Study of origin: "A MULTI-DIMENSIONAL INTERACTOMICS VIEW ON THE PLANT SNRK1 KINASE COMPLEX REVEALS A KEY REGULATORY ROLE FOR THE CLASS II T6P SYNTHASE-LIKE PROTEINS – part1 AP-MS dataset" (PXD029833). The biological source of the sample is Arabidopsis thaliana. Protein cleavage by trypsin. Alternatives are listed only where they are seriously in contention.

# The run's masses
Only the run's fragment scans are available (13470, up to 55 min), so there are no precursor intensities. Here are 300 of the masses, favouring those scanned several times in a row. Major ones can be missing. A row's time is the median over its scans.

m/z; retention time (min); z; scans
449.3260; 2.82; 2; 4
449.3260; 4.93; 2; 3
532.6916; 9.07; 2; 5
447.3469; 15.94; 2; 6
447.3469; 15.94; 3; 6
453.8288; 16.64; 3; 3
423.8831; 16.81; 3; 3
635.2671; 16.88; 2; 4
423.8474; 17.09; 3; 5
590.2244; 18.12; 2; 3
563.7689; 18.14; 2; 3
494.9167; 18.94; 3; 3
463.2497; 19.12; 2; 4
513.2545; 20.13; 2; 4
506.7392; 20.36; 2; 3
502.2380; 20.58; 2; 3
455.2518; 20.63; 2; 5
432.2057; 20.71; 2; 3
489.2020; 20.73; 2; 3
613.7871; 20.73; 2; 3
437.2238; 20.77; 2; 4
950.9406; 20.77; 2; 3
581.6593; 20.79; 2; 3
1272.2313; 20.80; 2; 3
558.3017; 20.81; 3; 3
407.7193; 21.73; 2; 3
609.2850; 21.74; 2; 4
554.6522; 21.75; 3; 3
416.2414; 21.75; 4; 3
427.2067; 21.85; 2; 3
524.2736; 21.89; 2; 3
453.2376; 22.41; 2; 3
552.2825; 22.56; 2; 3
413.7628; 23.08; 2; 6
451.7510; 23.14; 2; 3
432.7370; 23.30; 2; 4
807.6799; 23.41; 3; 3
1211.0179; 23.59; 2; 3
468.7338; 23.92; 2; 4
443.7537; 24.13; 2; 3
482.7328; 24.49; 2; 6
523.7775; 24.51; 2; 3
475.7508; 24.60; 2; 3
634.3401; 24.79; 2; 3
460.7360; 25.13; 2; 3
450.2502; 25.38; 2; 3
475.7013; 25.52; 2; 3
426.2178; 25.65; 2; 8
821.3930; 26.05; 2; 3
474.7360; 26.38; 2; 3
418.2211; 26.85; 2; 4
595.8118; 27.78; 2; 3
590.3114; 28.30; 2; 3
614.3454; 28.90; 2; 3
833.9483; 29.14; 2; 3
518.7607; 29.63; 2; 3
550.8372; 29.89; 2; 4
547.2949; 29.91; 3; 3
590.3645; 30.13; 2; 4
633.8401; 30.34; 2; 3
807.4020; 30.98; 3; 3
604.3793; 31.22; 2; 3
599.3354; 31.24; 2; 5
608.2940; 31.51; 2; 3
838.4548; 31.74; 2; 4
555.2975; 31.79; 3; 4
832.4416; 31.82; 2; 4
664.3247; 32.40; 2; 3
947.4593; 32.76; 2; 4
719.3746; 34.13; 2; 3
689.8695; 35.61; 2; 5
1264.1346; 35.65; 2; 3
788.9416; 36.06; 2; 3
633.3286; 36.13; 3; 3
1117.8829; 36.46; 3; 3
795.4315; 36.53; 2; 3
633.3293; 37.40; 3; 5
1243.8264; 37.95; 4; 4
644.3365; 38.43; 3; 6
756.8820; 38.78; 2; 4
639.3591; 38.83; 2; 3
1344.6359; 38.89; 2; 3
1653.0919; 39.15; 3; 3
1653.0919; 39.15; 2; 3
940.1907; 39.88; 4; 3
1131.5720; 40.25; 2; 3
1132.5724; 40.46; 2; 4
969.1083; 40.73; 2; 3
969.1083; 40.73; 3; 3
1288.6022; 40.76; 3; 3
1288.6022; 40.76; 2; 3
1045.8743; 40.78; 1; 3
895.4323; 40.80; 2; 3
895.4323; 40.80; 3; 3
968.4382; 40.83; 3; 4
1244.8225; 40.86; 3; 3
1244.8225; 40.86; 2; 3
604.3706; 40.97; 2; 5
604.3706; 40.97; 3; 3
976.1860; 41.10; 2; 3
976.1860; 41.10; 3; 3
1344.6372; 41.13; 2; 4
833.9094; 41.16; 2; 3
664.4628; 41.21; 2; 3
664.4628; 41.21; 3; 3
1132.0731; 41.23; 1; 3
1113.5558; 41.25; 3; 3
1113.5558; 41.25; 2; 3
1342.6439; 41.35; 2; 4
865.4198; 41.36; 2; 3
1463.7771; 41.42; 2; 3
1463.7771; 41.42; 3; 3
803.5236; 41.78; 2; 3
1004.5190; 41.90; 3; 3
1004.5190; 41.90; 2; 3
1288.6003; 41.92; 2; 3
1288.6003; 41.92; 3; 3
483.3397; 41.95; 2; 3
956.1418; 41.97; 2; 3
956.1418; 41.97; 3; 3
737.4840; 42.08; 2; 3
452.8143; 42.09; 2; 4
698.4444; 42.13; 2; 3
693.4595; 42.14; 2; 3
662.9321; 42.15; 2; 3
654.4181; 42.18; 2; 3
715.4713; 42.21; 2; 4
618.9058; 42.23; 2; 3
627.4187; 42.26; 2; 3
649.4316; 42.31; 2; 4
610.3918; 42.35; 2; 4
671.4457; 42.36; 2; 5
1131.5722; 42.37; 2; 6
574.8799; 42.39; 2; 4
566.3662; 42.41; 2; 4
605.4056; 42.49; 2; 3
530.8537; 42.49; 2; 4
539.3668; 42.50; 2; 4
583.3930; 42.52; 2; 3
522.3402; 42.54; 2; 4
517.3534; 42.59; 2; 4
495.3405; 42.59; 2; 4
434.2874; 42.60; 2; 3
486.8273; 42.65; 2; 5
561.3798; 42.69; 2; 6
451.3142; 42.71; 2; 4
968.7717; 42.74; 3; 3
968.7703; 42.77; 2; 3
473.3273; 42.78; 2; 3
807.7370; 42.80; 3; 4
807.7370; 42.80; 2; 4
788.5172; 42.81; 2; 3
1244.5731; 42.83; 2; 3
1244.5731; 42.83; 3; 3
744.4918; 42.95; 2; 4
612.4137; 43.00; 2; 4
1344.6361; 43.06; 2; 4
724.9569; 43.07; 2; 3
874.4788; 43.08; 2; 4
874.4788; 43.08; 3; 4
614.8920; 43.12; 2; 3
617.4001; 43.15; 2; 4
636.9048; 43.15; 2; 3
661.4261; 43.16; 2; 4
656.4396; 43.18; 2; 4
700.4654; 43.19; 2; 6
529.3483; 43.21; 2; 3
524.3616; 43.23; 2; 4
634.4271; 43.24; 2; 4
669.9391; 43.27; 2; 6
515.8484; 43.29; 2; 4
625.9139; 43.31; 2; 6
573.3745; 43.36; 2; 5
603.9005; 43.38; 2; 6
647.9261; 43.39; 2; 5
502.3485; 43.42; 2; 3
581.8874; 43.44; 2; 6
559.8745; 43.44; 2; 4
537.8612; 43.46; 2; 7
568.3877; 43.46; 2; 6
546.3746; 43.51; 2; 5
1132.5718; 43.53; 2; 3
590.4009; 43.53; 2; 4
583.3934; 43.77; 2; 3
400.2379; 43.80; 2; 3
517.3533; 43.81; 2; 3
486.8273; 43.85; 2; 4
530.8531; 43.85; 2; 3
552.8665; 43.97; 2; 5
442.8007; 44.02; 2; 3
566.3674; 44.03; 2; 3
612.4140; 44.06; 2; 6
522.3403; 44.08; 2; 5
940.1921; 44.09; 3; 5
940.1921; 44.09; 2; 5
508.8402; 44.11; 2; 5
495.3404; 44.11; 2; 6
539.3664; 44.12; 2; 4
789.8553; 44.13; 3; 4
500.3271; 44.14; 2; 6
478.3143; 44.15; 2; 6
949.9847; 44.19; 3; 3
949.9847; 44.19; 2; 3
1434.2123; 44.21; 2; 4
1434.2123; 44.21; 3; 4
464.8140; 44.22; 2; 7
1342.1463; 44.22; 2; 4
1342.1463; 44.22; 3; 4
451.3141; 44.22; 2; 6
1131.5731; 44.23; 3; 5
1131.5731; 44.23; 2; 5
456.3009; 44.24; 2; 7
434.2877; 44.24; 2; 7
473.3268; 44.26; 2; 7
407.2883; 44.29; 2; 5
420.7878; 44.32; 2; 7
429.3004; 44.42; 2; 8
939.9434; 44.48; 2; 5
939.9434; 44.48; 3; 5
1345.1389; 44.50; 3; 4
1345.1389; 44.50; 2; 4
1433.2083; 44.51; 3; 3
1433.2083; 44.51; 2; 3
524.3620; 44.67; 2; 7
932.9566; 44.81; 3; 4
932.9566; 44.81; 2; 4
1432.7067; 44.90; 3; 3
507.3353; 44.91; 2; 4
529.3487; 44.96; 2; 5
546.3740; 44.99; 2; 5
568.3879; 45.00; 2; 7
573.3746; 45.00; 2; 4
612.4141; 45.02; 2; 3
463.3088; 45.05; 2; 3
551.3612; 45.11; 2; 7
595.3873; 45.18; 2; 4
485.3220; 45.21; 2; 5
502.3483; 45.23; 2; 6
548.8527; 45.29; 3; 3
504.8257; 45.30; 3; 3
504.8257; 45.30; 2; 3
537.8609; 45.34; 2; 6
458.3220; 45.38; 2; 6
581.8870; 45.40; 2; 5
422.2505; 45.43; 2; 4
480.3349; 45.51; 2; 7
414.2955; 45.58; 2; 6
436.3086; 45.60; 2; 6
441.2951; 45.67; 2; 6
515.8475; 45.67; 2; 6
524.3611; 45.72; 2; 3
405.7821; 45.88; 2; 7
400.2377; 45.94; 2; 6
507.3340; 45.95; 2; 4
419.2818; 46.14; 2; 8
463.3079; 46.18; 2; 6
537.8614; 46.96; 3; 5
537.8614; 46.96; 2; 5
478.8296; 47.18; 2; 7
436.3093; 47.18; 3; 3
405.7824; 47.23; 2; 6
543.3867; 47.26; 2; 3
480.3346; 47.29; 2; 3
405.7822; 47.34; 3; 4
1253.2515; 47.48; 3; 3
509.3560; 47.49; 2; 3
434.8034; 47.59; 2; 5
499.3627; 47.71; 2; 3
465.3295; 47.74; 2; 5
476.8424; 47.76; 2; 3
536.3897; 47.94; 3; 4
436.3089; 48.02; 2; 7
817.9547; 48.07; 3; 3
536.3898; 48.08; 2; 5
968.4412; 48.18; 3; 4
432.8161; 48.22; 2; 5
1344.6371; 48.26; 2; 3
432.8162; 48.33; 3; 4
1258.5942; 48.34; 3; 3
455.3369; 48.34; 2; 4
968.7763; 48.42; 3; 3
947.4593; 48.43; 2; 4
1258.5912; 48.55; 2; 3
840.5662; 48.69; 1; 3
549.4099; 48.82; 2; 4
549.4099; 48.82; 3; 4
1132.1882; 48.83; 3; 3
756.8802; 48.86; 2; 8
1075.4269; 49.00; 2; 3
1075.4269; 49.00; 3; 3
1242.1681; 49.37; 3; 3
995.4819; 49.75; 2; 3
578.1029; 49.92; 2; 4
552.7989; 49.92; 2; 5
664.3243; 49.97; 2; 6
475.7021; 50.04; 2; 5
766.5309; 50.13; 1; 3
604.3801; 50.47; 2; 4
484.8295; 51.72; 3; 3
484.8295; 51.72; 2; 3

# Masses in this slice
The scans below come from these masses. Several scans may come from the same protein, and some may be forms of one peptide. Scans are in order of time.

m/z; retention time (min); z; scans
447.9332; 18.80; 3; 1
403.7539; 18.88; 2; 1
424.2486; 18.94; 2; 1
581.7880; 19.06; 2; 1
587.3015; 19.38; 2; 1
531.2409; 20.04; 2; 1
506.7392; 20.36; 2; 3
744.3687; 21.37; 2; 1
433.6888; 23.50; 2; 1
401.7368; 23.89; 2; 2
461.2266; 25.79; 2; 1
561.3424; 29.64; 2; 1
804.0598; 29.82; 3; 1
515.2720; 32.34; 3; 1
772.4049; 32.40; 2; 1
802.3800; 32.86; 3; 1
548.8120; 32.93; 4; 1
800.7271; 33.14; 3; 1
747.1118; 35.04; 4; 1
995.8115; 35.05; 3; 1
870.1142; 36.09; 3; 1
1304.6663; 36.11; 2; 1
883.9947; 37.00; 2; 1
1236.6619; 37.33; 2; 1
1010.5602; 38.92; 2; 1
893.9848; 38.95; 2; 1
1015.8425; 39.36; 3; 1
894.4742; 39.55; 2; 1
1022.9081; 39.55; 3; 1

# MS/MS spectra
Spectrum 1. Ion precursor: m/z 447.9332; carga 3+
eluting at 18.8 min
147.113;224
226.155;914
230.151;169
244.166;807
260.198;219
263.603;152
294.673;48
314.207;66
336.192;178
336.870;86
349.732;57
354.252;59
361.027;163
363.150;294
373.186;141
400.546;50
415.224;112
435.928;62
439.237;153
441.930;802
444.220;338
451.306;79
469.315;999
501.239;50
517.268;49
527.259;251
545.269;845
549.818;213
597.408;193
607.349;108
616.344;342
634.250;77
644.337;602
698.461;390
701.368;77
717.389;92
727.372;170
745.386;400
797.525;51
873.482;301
Ion assignments: 147.113 = y1; 226.155 = y2-H2O; 230.151 = internal-TK; 244.166 = y2; 349.732 = y6^2; 354.252 = y3-H2O; 373.186 = b3; 441.930 = p-H2O^3; 444.220 = b4; 451.306 = y4-H2O; 469.315 = y4; 527.259 = b5-H2O; 545.269 = b5; 549.818 = b10^2; 597.408 = y5; 616.344 = a6; 644.337 = b6; 698.461 = y6; 717.389 = a7; 727.372 = b7-H2O; 745.386 = b7; 797.525 = y7; 873.482 = b8
Best match: RESATVTKPKPK
Estimated confidence: 0.99
Protein: Protein EARLY FLOWERING 5 (ELF5, Q9LV14)

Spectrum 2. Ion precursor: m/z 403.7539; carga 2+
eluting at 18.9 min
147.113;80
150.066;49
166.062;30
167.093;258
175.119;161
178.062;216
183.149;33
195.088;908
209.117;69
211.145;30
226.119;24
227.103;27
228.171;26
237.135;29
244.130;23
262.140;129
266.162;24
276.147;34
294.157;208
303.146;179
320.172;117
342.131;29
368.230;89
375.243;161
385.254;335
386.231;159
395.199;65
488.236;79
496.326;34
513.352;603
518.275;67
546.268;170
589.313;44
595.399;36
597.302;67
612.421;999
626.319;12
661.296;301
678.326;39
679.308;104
Ion assignments: 167.093 = a2; 175.119 = y1; 183.149 = internal-PI-CO; 195.088 = b2; 211.145 = internal-PI; 228.171 = internal-VK; 237.135 = internal-HV; 266.162 = a3; 276.147 = b3-H2O; 294.157 = b3; 368.230 = y3-NH3; 375.243 = y6^2; 385.254 = y3; 496.326 = y4-NH3; 513.352 = y4; 595.399 = y5-NH3; 612.421 = y5
Best match: GHVKPIR
Estimated confidence: 0.99
Protein: Small ribosomal subunit protein eS26x (RPS26C, Q9LYK9)

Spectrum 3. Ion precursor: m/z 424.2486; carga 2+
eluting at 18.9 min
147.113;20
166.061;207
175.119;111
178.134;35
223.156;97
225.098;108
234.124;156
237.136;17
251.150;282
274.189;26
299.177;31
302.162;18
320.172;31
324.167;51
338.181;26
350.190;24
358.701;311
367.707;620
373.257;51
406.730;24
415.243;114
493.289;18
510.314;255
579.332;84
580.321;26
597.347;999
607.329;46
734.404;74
Ion assignments: 175.119 = y1; 223.156 = a2; 225.098 = internal-HS; 237.136 = internal-HV; 251.150 = b2; 274.189 = y2; 299.177 = y5^2; 320.172 = b3-H2O; 324.167 = internal-SHV; 338.181 = b3; 358.701 = y6-H2O^2; 367.707 = y6^2; 373.257 = y3; 415.243 = p-H2O^2; 493.289 = y4-NH3; 510.314 = y4; 579.332 = y5-H2O; 580.321 = y5-NH3; 597.347 = y5; 734.404 = y6
Best match: IHSHVVR
Estimated confidence: 0.99
Protein: Small ribosomal subunit protein eS26x (RPS26C, Q9LYK9) (or a close relative)

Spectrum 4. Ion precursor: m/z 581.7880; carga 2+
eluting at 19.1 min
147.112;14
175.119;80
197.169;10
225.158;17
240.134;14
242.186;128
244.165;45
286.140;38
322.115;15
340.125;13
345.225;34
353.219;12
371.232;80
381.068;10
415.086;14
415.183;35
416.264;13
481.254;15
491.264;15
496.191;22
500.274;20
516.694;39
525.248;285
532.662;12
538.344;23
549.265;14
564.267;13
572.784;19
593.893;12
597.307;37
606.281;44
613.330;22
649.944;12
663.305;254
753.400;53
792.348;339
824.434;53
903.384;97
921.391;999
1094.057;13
Ion assignments: 175.119 = y1; 225.158 = b2-NH3; 242.186 = b2; 353.219 = b3-H2O; 371.232 = b3; 500.274 = b4; 525.248 = y10^2; 549.265 = y5; 572.784 = p-H2O^2; 606.281 = y6; 663.305 = y7; 792.348 = y8; 903.384 = y9-H2O; 921.391 = y9
Best match: LKEEGGGSTER
Estimated confidence: 0.99
Protein: Metal ion-binding protein (At3g62010, F4IX22)

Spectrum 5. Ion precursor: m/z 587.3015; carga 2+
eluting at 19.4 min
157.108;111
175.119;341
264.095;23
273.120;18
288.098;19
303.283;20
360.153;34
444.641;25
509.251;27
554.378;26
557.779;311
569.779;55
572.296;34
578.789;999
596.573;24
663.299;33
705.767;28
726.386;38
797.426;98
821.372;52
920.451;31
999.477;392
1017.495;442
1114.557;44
Ion assignments: 157.108 = y1-H2O; 175.119 = y1; 273.120 = y2-NH3; 360.153 = y3-NH3; 509.251 = y10^2; 578.789 = p-NH3^2; 663.299 = y6; 726.386 = b7; 797.426 = b8; 821.372 = y8; 920.451 = y9; 999.477 = b10; 1017.495 = y10
Best match: RPVSASQASDR
Estimated confidence: 0.99
Protein: Protein TONNEAU 1a (TON1A, Q9FQ25)

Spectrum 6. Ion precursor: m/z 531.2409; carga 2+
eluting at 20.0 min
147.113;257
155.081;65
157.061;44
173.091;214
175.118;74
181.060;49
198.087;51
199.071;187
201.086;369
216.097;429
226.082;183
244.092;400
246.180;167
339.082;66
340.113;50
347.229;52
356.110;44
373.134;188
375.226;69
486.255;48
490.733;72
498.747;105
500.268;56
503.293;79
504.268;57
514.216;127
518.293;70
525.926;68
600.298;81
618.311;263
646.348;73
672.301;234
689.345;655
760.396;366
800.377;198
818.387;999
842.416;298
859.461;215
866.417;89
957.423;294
Ion assignments: 147.113 = y1; 173.091 = internal-EA-CO; 201.086 = internal-EA; 216.097 = a2; 226.082 = b2-H2O; 244.092 = b2; 246.180 = y2; 356.110 = b3-NH3; 373.134 = b3; 375.226 = y3; 486.255 = y4-H2O; 504.268 = y4; 600.298 = y5-H2O; 618.311 = y5; 689.345 = y6; 800.377 = y7-H2O; 818.387 = y7
Best match: NEEANEEVK
Estimated confidence: 0.99
Protein: Uncharacterized protein (AXX17_At4g03010, A0A178V0R0)

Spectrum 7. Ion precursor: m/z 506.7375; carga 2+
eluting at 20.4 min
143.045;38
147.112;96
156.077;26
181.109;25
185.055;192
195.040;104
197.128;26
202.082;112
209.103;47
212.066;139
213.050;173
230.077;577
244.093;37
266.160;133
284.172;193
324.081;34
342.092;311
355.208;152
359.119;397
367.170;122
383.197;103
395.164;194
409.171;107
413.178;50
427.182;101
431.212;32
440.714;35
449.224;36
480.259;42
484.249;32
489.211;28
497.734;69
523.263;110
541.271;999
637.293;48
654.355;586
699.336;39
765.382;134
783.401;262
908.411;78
Ion assignments: 147.112 = y1; 181.109 = internal-AH-CO; 202.082 = a2; 209.103 = internal-AH; 212.066 = b2-H2O; 213.050 = b2-NH3; 230.077 = b2; 244.093 = internal-NE; 266.160 = y2-H2O; 284.172 = y2; 342.092 = b3-NH3; 355.208 = y3; 359.119 = b3; 383.197 = y7-H2O^2; 395.164 = internal-GEAH; 440.714 = y8-NH3^2; 449.224 = y8^2; 484.249 = y4; 497.734 = p-H2O^2; 523.263 = y5-H2O; 541.271 = y5; 654.355 = y6; 765.382 = y7-H2O; 783.401 = y7
Best match: DNELGEAHK
Estimated confidence: 0.99
Protein: Uncharacterized protein (AXX17_At4g03010, A0A178V0R0)

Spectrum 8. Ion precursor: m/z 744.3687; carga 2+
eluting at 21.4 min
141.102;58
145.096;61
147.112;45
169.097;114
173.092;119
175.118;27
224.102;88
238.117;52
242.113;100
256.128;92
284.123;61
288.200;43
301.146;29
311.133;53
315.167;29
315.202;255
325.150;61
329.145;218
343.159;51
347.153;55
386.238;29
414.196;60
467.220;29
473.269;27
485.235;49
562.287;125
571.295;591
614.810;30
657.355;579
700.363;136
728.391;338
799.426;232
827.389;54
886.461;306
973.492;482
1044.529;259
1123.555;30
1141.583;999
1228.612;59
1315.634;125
Ion assignments: 141.102 = internal-PA-CO; 145.096 = a2; 147.112 = y1; 169.097 = internal-PA; 173.092 = b2; 238.117 = internal-SPA-H2O; 242.113 = b3-H2O; 256.128 = internal-SPA; 315.202 = y3; 329.145 = b4-H2O; 343.159 = internal-SSPA; 347.153 = b4; 386.238 = y4; 414.196 = internal-PASSA; 473.269 = y5; 485.235 = internal-PASSAA; 562.287 = y13-H2O^2; 571.295 = y13^2; 614.810 = y14^2; 657.355 = y7; 728.391 = y8; 799.426 = y9; 886.461 = y10; 973.492 = y11; 1044.529 = y12; 1141.583 = y13; 1228.612 = y14; 1315.634 = y15
Best match: ATSSPASSAAPSSAPAK
Estimated confidence: 0.99
Protein: ATP synthase subunit beta-1, mitochondrial (At5g08670, P83483) (or a close relative)

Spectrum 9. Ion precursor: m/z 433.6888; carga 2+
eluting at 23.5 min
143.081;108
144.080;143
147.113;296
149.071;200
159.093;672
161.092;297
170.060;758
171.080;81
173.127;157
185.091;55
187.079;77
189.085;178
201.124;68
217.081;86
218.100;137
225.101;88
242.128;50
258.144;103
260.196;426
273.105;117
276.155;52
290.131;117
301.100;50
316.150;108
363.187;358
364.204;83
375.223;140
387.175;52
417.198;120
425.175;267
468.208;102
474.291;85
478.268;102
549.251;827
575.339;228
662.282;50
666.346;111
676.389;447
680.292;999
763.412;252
Ion assignments: 147.113 = y1; 159.093 = imm(W); 217.081 = internal-ES; 258.144 = y2-H2O; 276.155 = y2; 290.131 = a2; 363.187 = y3; 425.175 = p-NH3^2; 549.251 = y5; 662.282 = y6-H2O; 680.292 = y6
Best match: WMGESEK
Estimated confidence: 0.98
Protein: Protein SUPPRESSOR OF K(+) TRANSPORT GROWTH DEFECT 1 (SKD1, Q9ZNT0)
Another precursor seems to contribute: TSTTVDLK [z=2] - 189.085 = b2; 260.196 = y2; 375.223 = y3; 474.291 = y4; 575.339 = y5; 676.389 = y6

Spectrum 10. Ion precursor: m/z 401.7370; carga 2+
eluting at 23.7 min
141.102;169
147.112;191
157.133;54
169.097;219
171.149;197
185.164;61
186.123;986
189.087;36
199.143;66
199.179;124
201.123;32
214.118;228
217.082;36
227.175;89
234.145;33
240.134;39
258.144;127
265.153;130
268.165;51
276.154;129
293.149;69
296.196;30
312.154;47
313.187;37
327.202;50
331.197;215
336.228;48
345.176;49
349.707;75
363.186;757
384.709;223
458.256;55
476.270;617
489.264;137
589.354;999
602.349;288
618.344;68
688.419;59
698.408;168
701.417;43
Ion assignments: 147.112 = y1; 186.123 = a2; 189.087 = internal-SE-CO; 199.179 = internal-II-CO; 201.123 = internal-IS; 214.118 = b2; 217.082 = internal-SE; 227.175 = internal-II; 258.144 = y2-H2O; 276.154 = y2; 327.202 = b3; 345.176 = y3-H2O; 363.186 = y3; 458.256 = y4-H2O; 476.270 = y4; 589.354 = y5; 688.419 = y6
Best match: NVIISEK
Estimated confidence: 0.99
Protein: Uncharacterized protein (AXX17_At4g03010, A0A178V0R0)

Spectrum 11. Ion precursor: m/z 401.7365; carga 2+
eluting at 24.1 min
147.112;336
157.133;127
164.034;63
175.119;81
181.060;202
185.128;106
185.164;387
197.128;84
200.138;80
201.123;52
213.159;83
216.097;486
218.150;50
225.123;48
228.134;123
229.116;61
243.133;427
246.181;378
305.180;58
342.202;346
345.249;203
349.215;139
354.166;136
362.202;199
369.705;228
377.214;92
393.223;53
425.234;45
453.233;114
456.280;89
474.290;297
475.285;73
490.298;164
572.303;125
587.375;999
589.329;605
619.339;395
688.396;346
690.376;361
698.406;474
Ion assignments: 147.112 = y1; 216.097 = b2; 246.181 = y2; 342.202 = internal-LEV; 345.249 = y3; 349.215 = y6-H2O^2; 393.223 = p-NH3^2; 456.280 = y4-H2O; 474.290 = y4; 587.375 = y5; 698.406 = y6-NH3
Best match: SQLEVVK
Estimated confidence: 0.99
Protein: DEAD-box ATP-dependent RNA helicase 35 (RH35, Q9LU46) (or a close relative)

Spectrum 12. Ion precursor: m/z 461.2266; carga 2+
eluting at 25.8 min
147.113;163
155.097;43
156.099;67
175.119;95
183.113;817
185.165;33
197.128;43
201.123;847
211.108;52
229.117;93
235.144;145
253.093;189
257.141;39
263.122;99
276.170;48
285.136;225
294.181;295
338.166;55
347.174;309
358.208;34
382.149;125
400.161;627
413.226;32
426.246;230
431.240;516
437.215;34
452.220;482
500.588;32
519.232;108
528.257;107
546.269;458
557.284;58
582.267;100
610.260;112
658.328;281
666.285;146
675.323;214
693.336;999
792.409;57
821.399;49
Ion assignments: 147.113 = y1; 201.123 = a2; 211.108 = b2-H2O; 229.117 = b2; 253.093 = internal-DH; 257.141 = internal-HF-CO; 276.170 = y2-H2O; 285.136 = internal-HF; 294.181 = y2; 338.166 = y5-H2O^2; 347.174 = y5^2; 400.161 = internal-FDH; 413.226 = y3-H2O; 431.240 = y3; 452.220 = p-H2O^2; 528.257 = y4-H2O; 546.269 = y4; 610.260 = b5-H2O; 675.323 = y5-H2O; 693.336 = y5; 792.409 = y6
Best match: EVFDHFK
Estimated confidence: 0.99
Protein: DEAD-box ATP-dependent RNA helicase 35 (RH35, Q9LU46)

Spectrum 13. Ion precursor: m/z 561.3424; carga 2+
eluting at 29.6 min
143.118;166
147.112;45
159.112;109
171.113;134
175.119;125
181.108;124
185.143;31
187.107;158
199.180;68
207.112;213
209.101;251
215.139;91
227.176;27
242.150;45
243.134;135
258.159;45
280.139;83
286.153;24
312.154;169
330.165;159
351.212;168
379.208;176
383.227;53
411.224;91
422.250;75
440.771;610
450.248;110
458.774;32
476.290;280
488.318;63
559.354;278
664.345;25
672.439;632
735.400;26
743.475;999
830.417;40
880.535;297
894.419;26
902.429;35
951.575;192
Ion assignments: 143.118 = a2; 171.113 = b2; 175.119 = y1; 181.108 = internal-AH-CO; 209.101 = internal-AH; 242.150 = b3; 280.139 = internal-AHA; 351.212 = a4; 379.208 = b4; 422.250 = a5; 440.771 = y8^2; 450.248 = b5; 476.290 = y9^2; 488.318 = y4; 559.354 = y5; 672.439 = y6; 743.475 = y7; 880.535 = y8; 951.575 = y9
Best match: GIAHALATVLR
Estimated confidence: 0.99
Protein: Mitochondrial adenine nucleotide transporter ADNT1 (ADNT1, O04619)

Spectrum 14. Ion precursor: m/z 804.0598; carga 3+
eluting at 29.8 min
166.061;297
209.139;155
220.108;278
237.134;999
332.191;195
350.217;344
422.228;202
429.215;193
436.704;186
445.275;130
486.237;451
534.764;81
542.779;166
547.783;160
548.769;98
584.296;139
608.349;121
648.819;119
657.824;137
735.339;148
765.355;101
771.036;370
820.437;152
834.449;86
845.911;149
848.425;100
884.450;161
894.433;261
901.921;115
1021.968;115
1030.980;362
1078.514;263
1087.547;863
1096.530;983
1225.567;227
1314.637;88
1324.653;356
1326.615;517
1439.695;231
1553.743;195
Ion assignments: 209.139 = a2; 237.134 = b2; 332.191 = y3; 350.217 = b3; 429.215 = b8^2; 445.275 = y4; 486.237 = b9^2; 542.779 = b10^2; 548.769 = y9^2; 584.296 = b11-H2O^2; 648.819 = b12-H2O^2; 657.824 = b12^2; 771.036 = y20^3; 845.911 = y14^2; 884.450 = y7; 894.433 = y15^2; 901.921 = b16^2; 1021.968 = y18-H2O^2; 1030.980 = y18^2; 1078.514 = y9-H2O; 1096.530 = y9; 1225.567 = y10; 1314.637 = b12; 1326.615 = y11; 1439.695 = y12; 1553.743 = y13
Best match: VHLGDTPHNLTEPDFEYLGQK
Estimated confidence: 0.99
Protein: Protein SUPPRESSOR OF K(+) TRANSPORT GROWTH DEFECT 1 (SKD1, Q9ZNT0)

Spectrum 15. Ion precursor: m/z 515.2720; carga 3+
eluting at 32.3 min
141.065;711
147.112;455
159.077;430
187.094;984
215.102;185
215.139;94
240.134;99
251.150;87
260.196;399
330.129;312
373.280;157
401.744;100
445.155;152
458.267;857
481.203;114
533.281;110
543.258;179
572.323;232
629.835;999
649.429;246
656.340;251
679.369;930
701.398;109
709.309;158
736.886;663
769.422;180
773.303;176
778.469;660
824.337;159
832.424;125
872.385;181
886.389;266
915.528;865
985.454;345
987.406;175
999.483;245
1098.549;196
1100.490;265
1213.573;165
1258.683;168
Ion assignments: 147.112 = y1; 159.077 = a2; 215.102 = internal-DV; 251.150 = internal-IH; 260.196 = y2; 330.129 = internal-DVD; 373.280 = y3; 445.155 = internal-DVDD; 458.267 = y7^2; 481.203 = internal-DDIH; 543.258 = internal-IHEY; 572.323 = y9^2; 629.835 = y10^2; 649.429 = y5; 679.369 = y11^2; 736.886 = y12^2; 778.469 = y6; 915.528 = y7
Best match: ADVDDIHEYLLLK
Estimated confidence: 0.99
Protein: DEAD-box ATP-dependent RNA helicase 35 (RH35, Q9LU46) (or a close relative)

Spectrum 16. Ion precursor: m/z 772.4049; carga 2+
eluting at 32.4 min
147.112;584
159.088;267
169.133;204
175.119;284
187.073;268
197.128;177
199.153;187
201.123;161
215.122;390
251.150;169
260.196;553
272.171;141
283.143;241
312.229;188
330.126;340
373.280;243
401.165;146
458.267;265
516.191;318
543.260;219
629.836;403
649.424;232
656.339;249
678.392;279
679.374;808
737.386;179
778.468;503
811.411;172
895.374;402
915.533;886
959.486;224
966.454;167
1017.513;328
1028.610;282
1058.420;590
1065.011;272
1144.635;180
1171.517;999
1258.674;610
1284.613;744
Same neutral mass as scan 15, at another charge and at about the same time. Shared peaks include scan 15's y2, y3, y5, y6, y7, y7^2, y10^2 and y11^2.
Ion assignments: 147.112 = y1; 187.073 = b2; 251.150 = internal-IH; 260.196 = y2; 330.126 = internal-DVD; 373.280 = y3; 401.165 = b4; 458.267 = y7^2; 516.191 = b5; 629.836 = y10^2; 649.424 = y5; 679.374 = y11^2; 778.468 = y6; 895.374 = b8; 915.533 = y7; 1028.610 = y8; 1171.517 = b10; 1258.674 = y10; 1284.613 = b11
Best match: ADVDDIHEYLLLK
Estimated confidence: 0.99
Protein: DEAD-box ATP-dependent RNA helicase 35 (RH35, Q9LU46) (or a close relative)

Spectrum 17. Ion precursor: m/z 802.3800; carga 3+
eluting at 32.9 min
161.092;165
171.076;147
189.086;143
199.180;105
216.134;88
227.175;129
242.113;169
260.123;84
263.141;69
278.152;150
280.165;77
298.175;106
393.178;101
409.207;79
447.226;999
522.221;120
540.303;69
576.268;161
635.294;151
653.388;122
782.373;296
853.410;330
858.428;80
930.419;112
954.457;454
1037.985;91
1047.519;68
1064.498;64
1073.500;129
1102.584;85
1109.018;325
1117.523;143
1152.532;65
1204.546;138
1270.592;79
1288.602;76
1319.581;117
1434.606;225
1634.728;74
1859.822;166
Ion assignments: 161.092 = a2; 171.076 = b2-H2O; 189.086 = b2; 216.134 = internal-SK; 242.113 = b3-H2O; 260.123 = b3; 278.152 = y2; 393.178 = y3; 522.221 = y4; 782.373 = y6; 853.410 = y7; 858.428 = b9; 930.419 = y16^2; 954.457 = y8; 1037.985 = y18^2; 1064.498 = b20^2; 1073.500 = y19^2; 1109.018 = y20^2; 1117.523 = y9; 1152.532 = y21^2; 1204.546 = y10; 1270.592 = b13-H2O; 1288.602 = b13; 1319.581 = y11; 1434.606 = y12; 1634.728 = y14; 1859.822 = y16
Best match: TSAASKPQSIDDSYTAFLEDMK
Estimated confidence: 0.99
Protein: Protein EARLY FLOWERING 5 (ELF5, Q9LV14)

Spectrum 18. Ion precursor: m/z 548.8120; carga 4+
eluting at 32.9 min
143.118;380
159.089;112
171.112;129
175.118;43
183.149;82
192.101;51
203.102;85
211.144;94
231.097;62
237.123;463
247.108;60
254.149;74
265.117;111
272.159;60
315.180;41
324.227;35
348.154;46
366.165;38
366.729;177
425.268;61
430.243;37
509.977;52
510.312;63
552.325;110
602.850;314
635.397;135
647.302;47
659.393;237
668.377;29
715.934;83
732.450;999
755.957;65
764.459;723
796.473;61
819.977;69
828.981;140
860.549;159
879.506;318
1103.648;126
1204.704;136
Ion assignments: 143.118 = a2; 159.089 = imm(W); 171.112 = b2; 175.118 = y1; 183.149 = internal-PL-CO; 203.102 = internal-TE-CO; 211.144 = internal-PL; 231.097 = internal-TE; 237.123 = internal-TY-CO; 247.108 = internal-TY-H2O; 254.149 = b3-H2O; 265.117 = internal-TY; 272.159 = b3; 315.180 = internal-WK; 324.227 = internal-PLL; 348.154 = internal-TYT-H2O; 366.165 = internal-TYT; 366.729 = y6^2; 509.977 = y13^3; 510.312 = y13^3 isotope; 552.325 = y9^2; 602.850 = y10^2; 635.397 = y5; 647.302 = b6-H2O; 659.393 = y11^2; 668.377 = internal-PLLTGW; 715.934 = y12^2; 732.450 = y6; 764.459 = y13^2; 819.977 = y14-H2O^2; 828.981 = y14^2; 860.549 = y7; 879.506 = y15^2; 1103.648 = y9; 1204.704 = y10
Best match: GITYTEPLLTGWKPPLHIR
Estimated confidence: 0.99
Protein: DEAD-box ATP-dependent RNA helicase 35 (RH35, Q9LU46)

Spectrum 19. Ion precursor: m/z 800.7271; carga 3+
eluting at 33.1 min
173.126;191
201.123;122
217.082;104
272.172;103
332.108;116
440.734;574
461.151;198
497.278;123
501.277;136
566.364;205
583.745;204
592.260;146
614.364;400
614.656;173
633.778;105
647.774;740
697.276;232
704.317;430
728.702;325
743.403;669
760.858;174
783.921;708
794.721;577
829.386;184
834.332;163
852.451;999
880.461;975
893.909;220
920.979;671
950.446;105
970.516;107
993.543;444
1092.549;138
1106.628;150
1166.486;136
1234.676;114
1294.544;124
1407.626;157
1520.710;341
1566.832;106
Ion assignments: none
Best match: unknown

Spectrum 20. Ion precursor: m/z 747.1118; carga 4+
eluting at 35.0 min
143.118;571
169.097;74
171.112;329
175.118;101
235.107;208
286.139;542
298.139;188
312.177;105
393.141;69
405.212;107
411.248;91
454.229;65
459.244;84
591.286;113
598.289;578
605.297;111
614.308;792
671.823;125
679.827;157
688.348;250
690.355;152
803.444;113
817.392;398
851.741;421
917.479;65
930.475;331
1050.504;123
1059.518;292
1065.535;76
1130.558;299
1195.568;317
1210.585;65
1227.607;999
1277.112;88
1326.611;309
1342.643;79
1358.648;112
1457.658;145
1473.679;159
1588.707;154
Ion assignments: 143.118 = a2; 169.097 = internal-PA; 171.112 = b2; 175.118 = y1; 286.139 = b3; 298.139 = internal-PAE; 312.177 = y2; 393.141 = internal-NYD; 411.248 = y3; 454.229 = internal-PDIQ; 591.286 = internal-PDIQH; 605.297 = y10-H2O^2; 614.308 = y10^2; 679.827 = y11^2; 688.348 = y5; 690.355 = internal-PDIQHV; 817.392 = y6; 851.741 = y21^3; 930.475 = y7; 1050.504 = y17^2; 1059.518 = y8; 1130.558 = y9; 1210.585 = y10-NH3; 1227.607 = y10; 1277.112 = y21^2; 1358.648 = y11; 1473.679 = y12
Best match: GLDFPDIQHVINYDMPAEIENYVHR
Estimated confidence: 0.99
Protein: DEAD-box ATP-dependent RNA helicase 35 (RH35, Q9LU46)

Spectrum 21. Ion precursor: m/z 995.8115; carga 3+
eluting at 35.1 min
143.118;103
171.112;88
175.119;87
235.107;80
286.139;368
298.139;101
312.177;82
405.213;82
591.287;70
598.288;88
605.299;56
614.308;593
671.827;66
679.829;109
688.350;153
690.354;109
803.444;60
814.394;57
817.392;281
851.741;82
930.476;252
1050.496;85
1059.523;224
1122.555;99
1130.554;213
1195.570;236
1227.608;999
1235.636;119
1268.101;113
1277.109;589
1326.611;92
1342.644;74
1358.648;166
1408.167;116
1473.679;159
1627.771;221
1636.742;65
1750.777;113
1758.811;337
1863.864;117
The same neutral mass as scan 20, at another charge and at about the same time. Shared peaks include that scan's y9, y10, y10^2, y11, y11^2, y12, y17^2 and y21^2.
Ion assignments: 143.118 = a2; 171.112 = b2; 175.119 = y1; 286.139 = b3; 298.139 = internal-PAE; 312.177 = y2; 591.287 = internal-PDIQH; 605.299 = y10-H2O^2; 614.308 = y10^2; 679.829 = y11^2; 688.350 = y5; 690.354 = internal-PDIQHV; 814.394 = b14^2; 817.392 = y6; 930.476 = y7; 1050.496 = y17^2; 1059.523 = y8; 1122.555 = b10; 1130.554 = y9; 1227.608 = y10; 1235.636 = b11; 1268.101 = y21-H2O^2; 1277.109 = y21^2; 1358.648 = y11; 1408.167 = y23^2; 1473.679 = y12; 1627.771 = b14; 1636.742 = y13; 1750.777 = y14; 1758.811 = b15; 1863.864 = y15
Best match: GLDFPDIQHVINYDMPAEIENYVHR
Estimated confidence: 0.99
Protein: DEAD-box ATP-dependent RNA helicase 35 (RH35, Q9LU46)

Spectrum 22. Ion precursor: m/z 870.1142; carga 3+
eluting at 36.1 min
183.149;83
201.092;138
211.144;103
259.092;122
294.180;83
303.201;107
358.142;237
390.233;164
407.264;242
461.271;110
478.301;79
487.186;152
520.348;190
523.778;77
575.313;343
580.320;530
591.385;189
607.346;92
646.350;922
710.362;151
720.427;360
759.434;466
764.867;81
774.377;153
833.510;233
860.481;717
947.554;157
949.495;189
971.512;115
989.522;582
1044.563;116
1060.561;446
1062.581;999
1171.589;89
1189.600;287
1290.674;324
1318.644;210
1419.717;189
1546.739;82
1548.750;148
Ion assignments: 183.149 = a2; 211.144 = b2; 259.092 = internal-EE; 294.180 = internal-PPV; 303.201 = y3; 358.142 = internal-PME; 390.233 = y4; 407.264 = b4; 461.271 = y5; 478.301 = internal-PPVLA; 487.186 = internal-PMEE; 520.348 = b5; 575.313 = y6; 591.385 = b6; 607.346 = internal-PPVLAE; 646.350 = y7; 720.427 = b7; 759.434 = y8; 764.867 = y15-H2O^2; 833.510 = b8; 860.481 = y9; 947.554 = b9; 971.512 = y10-H2O; 989.522 = y10; 1044.563 = b10-H2O; 1060.561 = y11; 1062.581 = b10; 1171.589 = y12-H2O; 1189.600 = y12; 1290.674 = b12; 1318.644 = y13; 1419.717 = b13; 1546.739 = y15; 1548.750 = b14
Best match: IPPVLAELNDPMEEAETIANASGVK
Estimated confidence: 0.95
Protein: DEAD-box ATP-dependent RNA helicase 35 (RH35, Q9LU46)

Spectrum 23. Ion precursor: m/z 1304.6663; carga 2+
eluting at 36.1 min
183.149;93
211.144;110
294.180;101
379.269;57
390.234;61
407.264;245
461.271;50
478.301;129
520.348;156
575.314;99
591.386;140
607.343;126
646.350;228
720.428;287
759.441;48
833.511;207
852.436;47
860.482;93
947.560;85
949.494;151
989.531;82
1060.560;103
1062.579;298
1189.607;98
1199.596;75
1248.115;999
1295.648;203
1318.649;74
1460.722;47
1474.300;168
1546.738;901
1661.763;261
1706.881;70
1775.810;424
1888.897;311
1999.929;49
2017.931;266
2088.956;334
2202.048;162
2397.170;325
Same neutral mass as scan 22, at another charge and at about the same time. Shared peaks include scan 22's y7, y8, y9, y10, y11, y12, y13 and y15.
Ion assignments: 183.149 = a2; 211.144 = b2; 294.180 = internal-PPV; 379.269 = a4; 390.234 = y4; 407.264 = b4; 461.271 = y5; 478.301 = internal-PPVLA; 520.348 = b5; 575.314 = y6; 591.386 = b6; 607.343 = internal-PPVLAE; 646.350 = y7; 720.428 = b7; 759.441 = y8; 833.511 = b8; 860.482 = y9; 947.560 = b9; 989.531 = y10; 1060.560 = y11; 1062.579 = b10; 1189.607 = y12; 1199.596 = y23^2; 1248.115 = y24^2; 1295.648 = p-H2O^2; 1318.649 = y13; 1546.738 = y15; 1661.763 = y16; 1775.810 = y17; 1888.897 = y18; 1999.929 = y19-H2O; 2017.931 = y19; 2088.956 = y20; 2202.048 = y21
Best match: IPPVLAELNDPMEEAETIANASGVK
Estimated confidence: 0.99
Protein: DEAD-box ATP-dependent RNA helicase 35 (RH35, Q9LU46)

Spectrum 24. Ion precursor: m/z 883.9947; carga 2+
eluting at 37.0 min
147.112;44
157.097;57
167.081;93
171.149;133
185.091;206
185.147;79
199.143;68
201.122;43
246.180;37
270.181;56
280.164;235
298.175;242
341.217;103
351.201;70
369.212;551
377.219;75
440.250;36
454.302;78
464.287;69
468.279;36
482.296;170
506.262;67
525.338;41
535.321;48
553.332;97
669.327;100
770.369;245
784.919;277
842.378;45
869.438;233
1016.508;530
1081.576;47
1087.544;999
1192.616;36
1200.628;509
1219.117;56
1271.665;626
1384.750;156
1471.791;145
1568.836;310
Ion assignments: 147.112 = y1; 157.097 = internal-PS-CO; 167.081 = internal-PS-H2O; 171.149 = a2; 185.091 = internal-PS; 199.143 = b2; 201.122 = internal-SI; 246.180 = y2; 280.164 = internal-PSI-H2O; 298.175 = internal-PSI; 369.212 = internal-PSIA; 377.219 = y3; 482.296 = internal-PSIAI; 506.262 = y4; 553.332 = internal-PSIAIA; 669.327 = y5; 770.369 = y6; 784.919 = y14^2; 869.438 = y7; 1016.508 = y8; 1087.544 = y9; 1200.628 = y10; 1271.665 = y11; 1384.750 = y12; 1471.791 = y13; 1568.836 = y14
Best match: VVPSIAIAFVTYEMVK
Estimated confidence: 0.99
Protein: Mitochondrial adenine nucleotide transporter ADNT1 (ADNT1, O04619)

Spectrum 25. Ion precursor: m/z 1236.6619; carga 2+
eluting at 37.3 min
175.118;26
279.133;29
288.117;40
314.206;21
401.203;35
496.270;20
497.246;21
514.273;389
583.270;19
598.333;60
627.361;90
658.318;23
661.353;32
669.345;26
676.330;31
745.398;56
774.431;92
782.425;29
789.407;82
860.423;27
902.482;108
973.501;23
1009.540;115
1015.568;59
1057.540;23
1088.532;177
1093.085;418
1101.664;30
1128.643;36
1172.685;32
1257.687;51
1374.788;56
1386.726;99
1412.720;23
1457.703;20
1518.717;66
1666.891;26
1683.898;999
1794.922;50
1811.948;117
Ion assignments: 175.118 = y1; 288.117 = internal-SAE; 314.206 = b3; 401.203 = internal-LSAE; 496.270 = b5-H2O; 497.246 = y4-NH3; 514.273 = y4; 627.361 = y5; 661.353 = b6; 669.345 = internal-PSLEEL; 774.431 = y6; 789.407 = b7; 902.482 = y7; 973.501 = b9; 1015.568 = y8; 1128.643 = y9; 1257.687 = y10; 1386.726 = y11; 1666.891 = y14-NH3; 1683.898 = y14; 1794.922 = y15-NH3; 1811.948 = y15
Best match: LLSAEFQPSLEELIQFLPQNR
Estimated confidence: 0.99
Protein: DEAD-box ATP-dependent RNA helicase 12 (RH12, Q9M2E0)

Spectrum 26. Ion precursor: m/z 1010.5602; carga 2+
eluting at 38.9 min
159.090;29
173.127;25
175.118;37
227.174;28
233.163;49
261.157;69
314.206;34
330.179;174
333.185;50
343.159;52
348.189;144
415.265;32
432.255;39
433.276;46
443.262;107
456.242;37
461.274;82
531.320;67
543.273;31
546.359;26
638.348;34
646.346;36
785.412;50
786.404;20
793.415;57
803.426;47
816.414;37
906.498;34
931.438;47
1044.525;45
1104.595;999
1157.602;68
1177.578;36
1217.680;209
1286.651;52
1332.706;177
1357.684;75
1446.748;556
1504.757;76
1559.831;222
Ion assignments: 175.118 = y1; 227.174 = internal-LI; 233.163 = a2; 261.157 = b2; 314.206 = internal-SLI; 330.179 = b3-H2O; 333.185 = y3; 343.159 = internal-IND; 348.189 = b3; 432.255 = y4; 433.276 = a4; 443.262 = b4-H2O; 456.242 = internal-LIND; 461.274 = b4; 531.320 = y5; 646.346 = y6; 785.412 = b7-H2O; 786.404 = b7-NH3; 793.415 = y7; 803.426 = b7; 906.498 = y8; 1104.595 = y10; 1217.680 = y11; 1332.706 = y12; 1446.748 = y13; 1559.831 = y14
Best match: LFSLINDLPTLFDVVTGR
Estimated confidence: 0.99
Protein: PHD finger protein ALFIN-LIKE 2 (AL2, Q9SRM4)

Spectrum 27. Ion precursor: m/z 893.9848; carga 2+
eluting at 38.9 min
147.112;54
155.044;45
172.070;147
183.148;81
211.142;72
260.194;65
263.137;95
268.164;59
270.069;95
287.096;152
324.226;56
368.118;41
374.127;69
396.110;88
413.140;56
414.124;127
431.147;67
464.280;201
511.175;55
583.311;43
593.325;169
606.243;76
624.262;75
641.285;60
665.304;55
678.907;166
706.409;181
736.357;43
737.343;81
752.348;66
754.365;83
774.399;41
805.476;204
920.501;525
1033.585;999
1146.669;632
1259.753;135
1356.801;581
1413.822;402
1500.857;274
Ion assignments: 147.112 = y1; 155.044 = b2-NH3; 172.070 = b2; 183.148 = internal-PL-CO; 211.142 = internal-PL; 260.194 = y2; 268.164 = internal-GPL; 270.069 = b3-NH3; 287.096 = b3; 324.226 = internal-PLL; 374.127 = b4; 413.140 = b5-H2O; 414.124 = b5-NH3; 431.147 = b5; 464.280 = y4; 511.175 = b6-NH3; 593.325 = y5; 624.262 = b7-NH3; 641.285 = b7; 678.907 = y12^2; 706.409 = y6; 736.357 = b8-H2O; 737.343 = b8-NH3; 754.365 = b8; 805.476 = y7; 920.501 = y8; 1033.585 = y9; 1146.669 = y10; 1259.753 = y11; 1356.801 = y12; 1413.822 = y13; 1500.857 = y14
Best match: NGDSGPLLLDVLEGFLK
Estimated confidence: 0.99
Protein: Protein TONNEAU 1a (TON1A, Q9FQ25)

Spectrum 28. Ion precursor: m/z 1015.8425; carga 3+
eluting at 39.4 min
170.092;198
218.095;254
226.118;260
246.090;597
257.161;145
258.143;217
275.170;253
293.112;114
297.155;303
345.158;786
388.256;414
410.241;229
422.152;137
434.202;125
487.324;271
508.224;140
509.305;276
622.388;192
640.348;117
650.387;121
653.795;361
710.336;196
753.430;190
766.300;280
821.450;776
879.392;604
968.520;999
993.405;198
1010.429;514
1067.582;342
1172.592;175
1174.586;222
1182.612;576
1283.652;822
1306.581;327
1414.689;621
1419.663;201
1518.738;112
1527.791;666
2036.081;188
Ion assignments: 218.095 = a2; 226.118 = internal-PQ; 246.090 = b2; 257.161 = y2-H2O; 258.143 = y2-NH3; 275.170 = y2; 293.112 = internal-YE; 297.155 = internal-PQA; 345.158 = b3; 388.256 = y3; 410.241 = internal-PQAL; 422.152 = internal-YEE; 434.202 = internal-GNYV; 487.324 = y4; 508.224 = b4; 509.305 = internal-PQALV; 622.388 = internal-PQALVL; 650.387 = y5; 766.300 = b6; 821.450 = y7; 879.392 = b7; 968.520 = y8; 993.405 = b8-NH3; 1010.429 = b8; 1067.582 = y9; 1182.612 = y10; 1283.652 = y11; 1306.581 = b11; 1414.689 = y12; 1419.663 = b12; 1518.738 = b13; 1527.791 = y13; 2036.081 = y18
Best match: NMVYEEIMPQALVLMTDVFGNYVIQK
Estimated confidence: 0.99
Protein: Pumilio homolog 1 (APUM1, Q9ZW07)

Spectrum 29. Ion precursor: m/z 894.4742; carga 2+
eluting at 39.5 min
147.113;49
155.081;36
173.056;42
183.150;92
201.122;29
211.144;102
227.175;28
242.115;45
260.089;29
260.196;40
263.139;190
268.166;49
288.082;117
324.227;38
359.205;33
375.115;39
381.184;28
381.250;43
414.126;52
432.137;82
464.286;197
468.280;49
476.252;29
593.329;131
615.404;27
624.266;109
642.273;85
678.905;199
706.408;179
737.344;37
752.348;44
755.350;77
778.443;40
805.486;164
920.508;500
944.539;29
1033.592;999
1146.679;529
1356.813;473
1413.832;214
Relative to scan 27, the neutral mass is about 0.98 Da heavier. Shared peaks include that scan's y6, y7, y8, y9, y10, y12, y12^2 and y13. Moved by the same mass: that scan's b2 to 173.056, b3 to 288.082, b4 to 375.115, b5 to 432.137, b7 to 642.273.
Ion assignments: 147.113 = y1; 155.081 = internal-GP; 173.056 = b2; 183.150 = internal-PL-CO; 211.144 = internal-PL; 227.175 = internal-LL; 242.115 = internal-SGP; 260.089 = a3; 260.196 = y2; 268.166 = internal-GPL; 288.082 = b3; 324.227 = internal-PLL; 375.115 = b4; 381.250 = internal-GPLL; 414.126 = b5-H2O; 432.137 = b5; 464.286 = y4; 593.329 = y5; 624.266 = b7-H2O; 642.273 = b7; 678.905 = y12^2; 706.408 = y6; 737.344 = b8-H2O; 755.350 = b8; 805.486 = y7; 920.508 = y8; 1033.592 = y9; 1146.679 = y10; 1356.813 = y12; 1413.832 = y13
Best match: N(deam)GDSGPLLLDVLEGFLK
Estimated confidence: 0.98
Protein: Protein TONNEAU 1a (TON1A, Q9FQ25)

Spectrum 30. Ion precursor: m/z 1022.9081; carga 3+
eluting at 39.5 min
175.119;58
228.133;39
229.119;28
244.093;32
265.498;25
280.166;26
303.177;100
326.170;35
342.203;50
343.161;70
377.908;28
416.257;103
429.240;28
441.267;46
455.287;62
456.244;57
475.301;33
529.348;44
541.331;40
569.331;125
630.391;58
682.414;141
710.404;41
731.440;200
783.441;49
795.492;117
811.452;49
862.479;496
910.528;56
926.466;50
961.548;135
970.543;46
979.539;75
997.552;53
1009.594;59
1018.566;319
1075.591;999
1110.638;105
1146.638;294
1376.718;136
Ion assignments: 175.119 = y1; 228.133 = b2; 229.119 = internal-DL; 244.093 = internal-QD; 303.177 = y2; 342.203 = internal-DLL; 343.161 = b3; 416.257 = y3; 441.267 = internal-LLDV; 455.287 = internal-DLLL; 456.244 = b4; 529.348 = y4; 541.331 = a5; 569.331 = b5; 630.391 = y5; 682.414 = b6; 731.440 = y6; 795.492 = b7; 862.479 = y7; 910.528 = b8; 961.548 = y8; 1009.594 = b9; 1018.566 = y9; 1075.591 = y10; 1110.638 = b10; 1146.638 = y11; 1376.718 = y13
Best match: VQDLLLLDVTPLSLGLETAGGVMTTLIQR
Estimated confidence: 0.99
Protein: Heat shock 70 kDa protein 2 (HSP70-2, P22954)

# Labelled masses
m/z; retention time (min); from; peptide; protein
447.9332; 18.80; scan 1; RESATVTKPKPK; ELF5
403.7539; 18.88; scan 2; GHVKPIR; RPS26C
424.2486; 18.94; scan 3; IHSHVVR; RPS26C (or a close relative)
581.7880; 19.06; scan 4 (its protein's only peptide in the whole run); LKEEGGGSTER; Metal ion-binding protein (F4IX22) (rests on one peptide)
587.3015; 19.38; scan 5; RPVSASQASDR; TON1A
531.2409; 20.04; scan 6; NEEANEEVK; Uncharacterized protein (A0A178V0R0)
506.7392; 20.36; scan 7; DNELGEAHK; Uncharacterized protein (A0A178V0R0)
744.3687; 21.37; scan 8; ATSSPASSAAPSSAPAK; At5g08670 (or a close relative)
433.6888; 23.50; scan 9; WMGESEK; SKD1
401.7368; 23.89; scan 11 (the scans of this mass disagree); SQLEVVK; RH35 (or a close relative)
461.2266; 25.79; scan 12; EVFDHFK; RH35
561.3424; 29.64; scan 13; GIAHALATVLR; ADNT1
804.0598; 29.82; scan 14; VHLGDTPHNLTEPDFEYLGQK; SKD1
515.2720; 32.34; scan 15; ADVDDIHEYLLLK; RH35 (or a close relative)
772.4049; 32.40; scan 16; ADVDDIHEYLLLK; RH35 (or a close relative)
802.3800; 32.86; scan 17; TSAASKPQSIDDSYTAFLEDMK; ELF5
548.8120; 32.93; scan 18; GITYTEPLLTGWKPPLHIR; RH35
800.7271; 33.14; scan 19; unknown; -
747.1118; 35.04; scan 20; GLDFPDIQHVINYDMPAEIENYVHR; RH35
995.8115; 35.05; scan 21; GLDFPDIQHVINYDMPAEIENYVHR; RH35
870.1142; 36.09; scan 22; IPPVLAELNDPMEEAETIANASGVK; RH35
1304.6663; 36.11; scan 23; IPPVLAELNDPMEEAETIANASGVK; RH35
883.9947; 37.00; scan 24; VVPSIAIAFVTYEMVK; ADNT1
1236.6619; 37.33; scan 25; LLSAEFQPSLEELIQFLPQNR; RH12
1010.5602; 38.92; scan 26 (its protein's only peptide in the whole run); LFSLINDLPTLFDVVTGR; AL2 (rests on one peptide)
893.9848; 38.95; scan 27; NGDSGPLLLDVLEGFLK; TON1A
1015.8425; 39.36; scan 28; NMVYEEIMPQALVLMTDVFGNYVIQK; APUM1
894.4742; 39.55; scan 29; N(deam)GDSGPLLLDVLEGFLK; TON1A
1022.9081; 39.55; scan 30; VQDLLLLDVTPLSLGLETAGGVMTTLIQR; HSP70-2

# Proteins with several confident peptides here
- Scans 1 and 17: 2 peptides of Protein EARLY FLOWERING 5 (ELF5, Q9LV14). These scans cover residues 454-465 and 492-513 of its 520 residues.
- Scans 2 and 3: 2 peptides of Small ribosomal subunit protein eS26x (RPS26C, Q9LYK9). These scans cover residues 16-22 and 79-85 of its 130 residues. 1 of the peptides could also come from a close relative.
- Scans 5, 27 and 29: 2 peptides of Protein TONNEAU 1a (TON1A, Q9FQ25). These scans cover residues 126-142 and 186-196 of its 260 residues.
- Scans 6, 7 and 10: 3 peptides of Uncharacterized protein (AXX17_At4g03010, A0A178V0R0). These scans cover residues 274-282, 479-487 and 744-750 of its 855 residues.
- Scans 9 and 14: 2 peptides of Protein SUPPRESSOR OF K(+) TRANSPORT GROWTH DEFECT 1 (SKD1, Q9ZNT0). These scans cover residues 205-211 and 310-330 of its 435 residues.
- Scans 11, 12, 15, 16, 18, 20, 21, 22 and 23: 6 peptides of DEAD-box ATP-dependent RNA helicase 35 (RH35, Q9LU46). These scans cover residues 100-118, 270-276, 325-331, 408-420, 460-484 and 524-548 of its 591 residues. 2 of the peptides could also come from a close relative.
- Scans 13 and 24: 2 peptides of Mitochondrial adenine nucleotide transporter ADNT1 (ADNT1, O04619). These scans cover residues 182-192 and 326-341 of its 352 residues.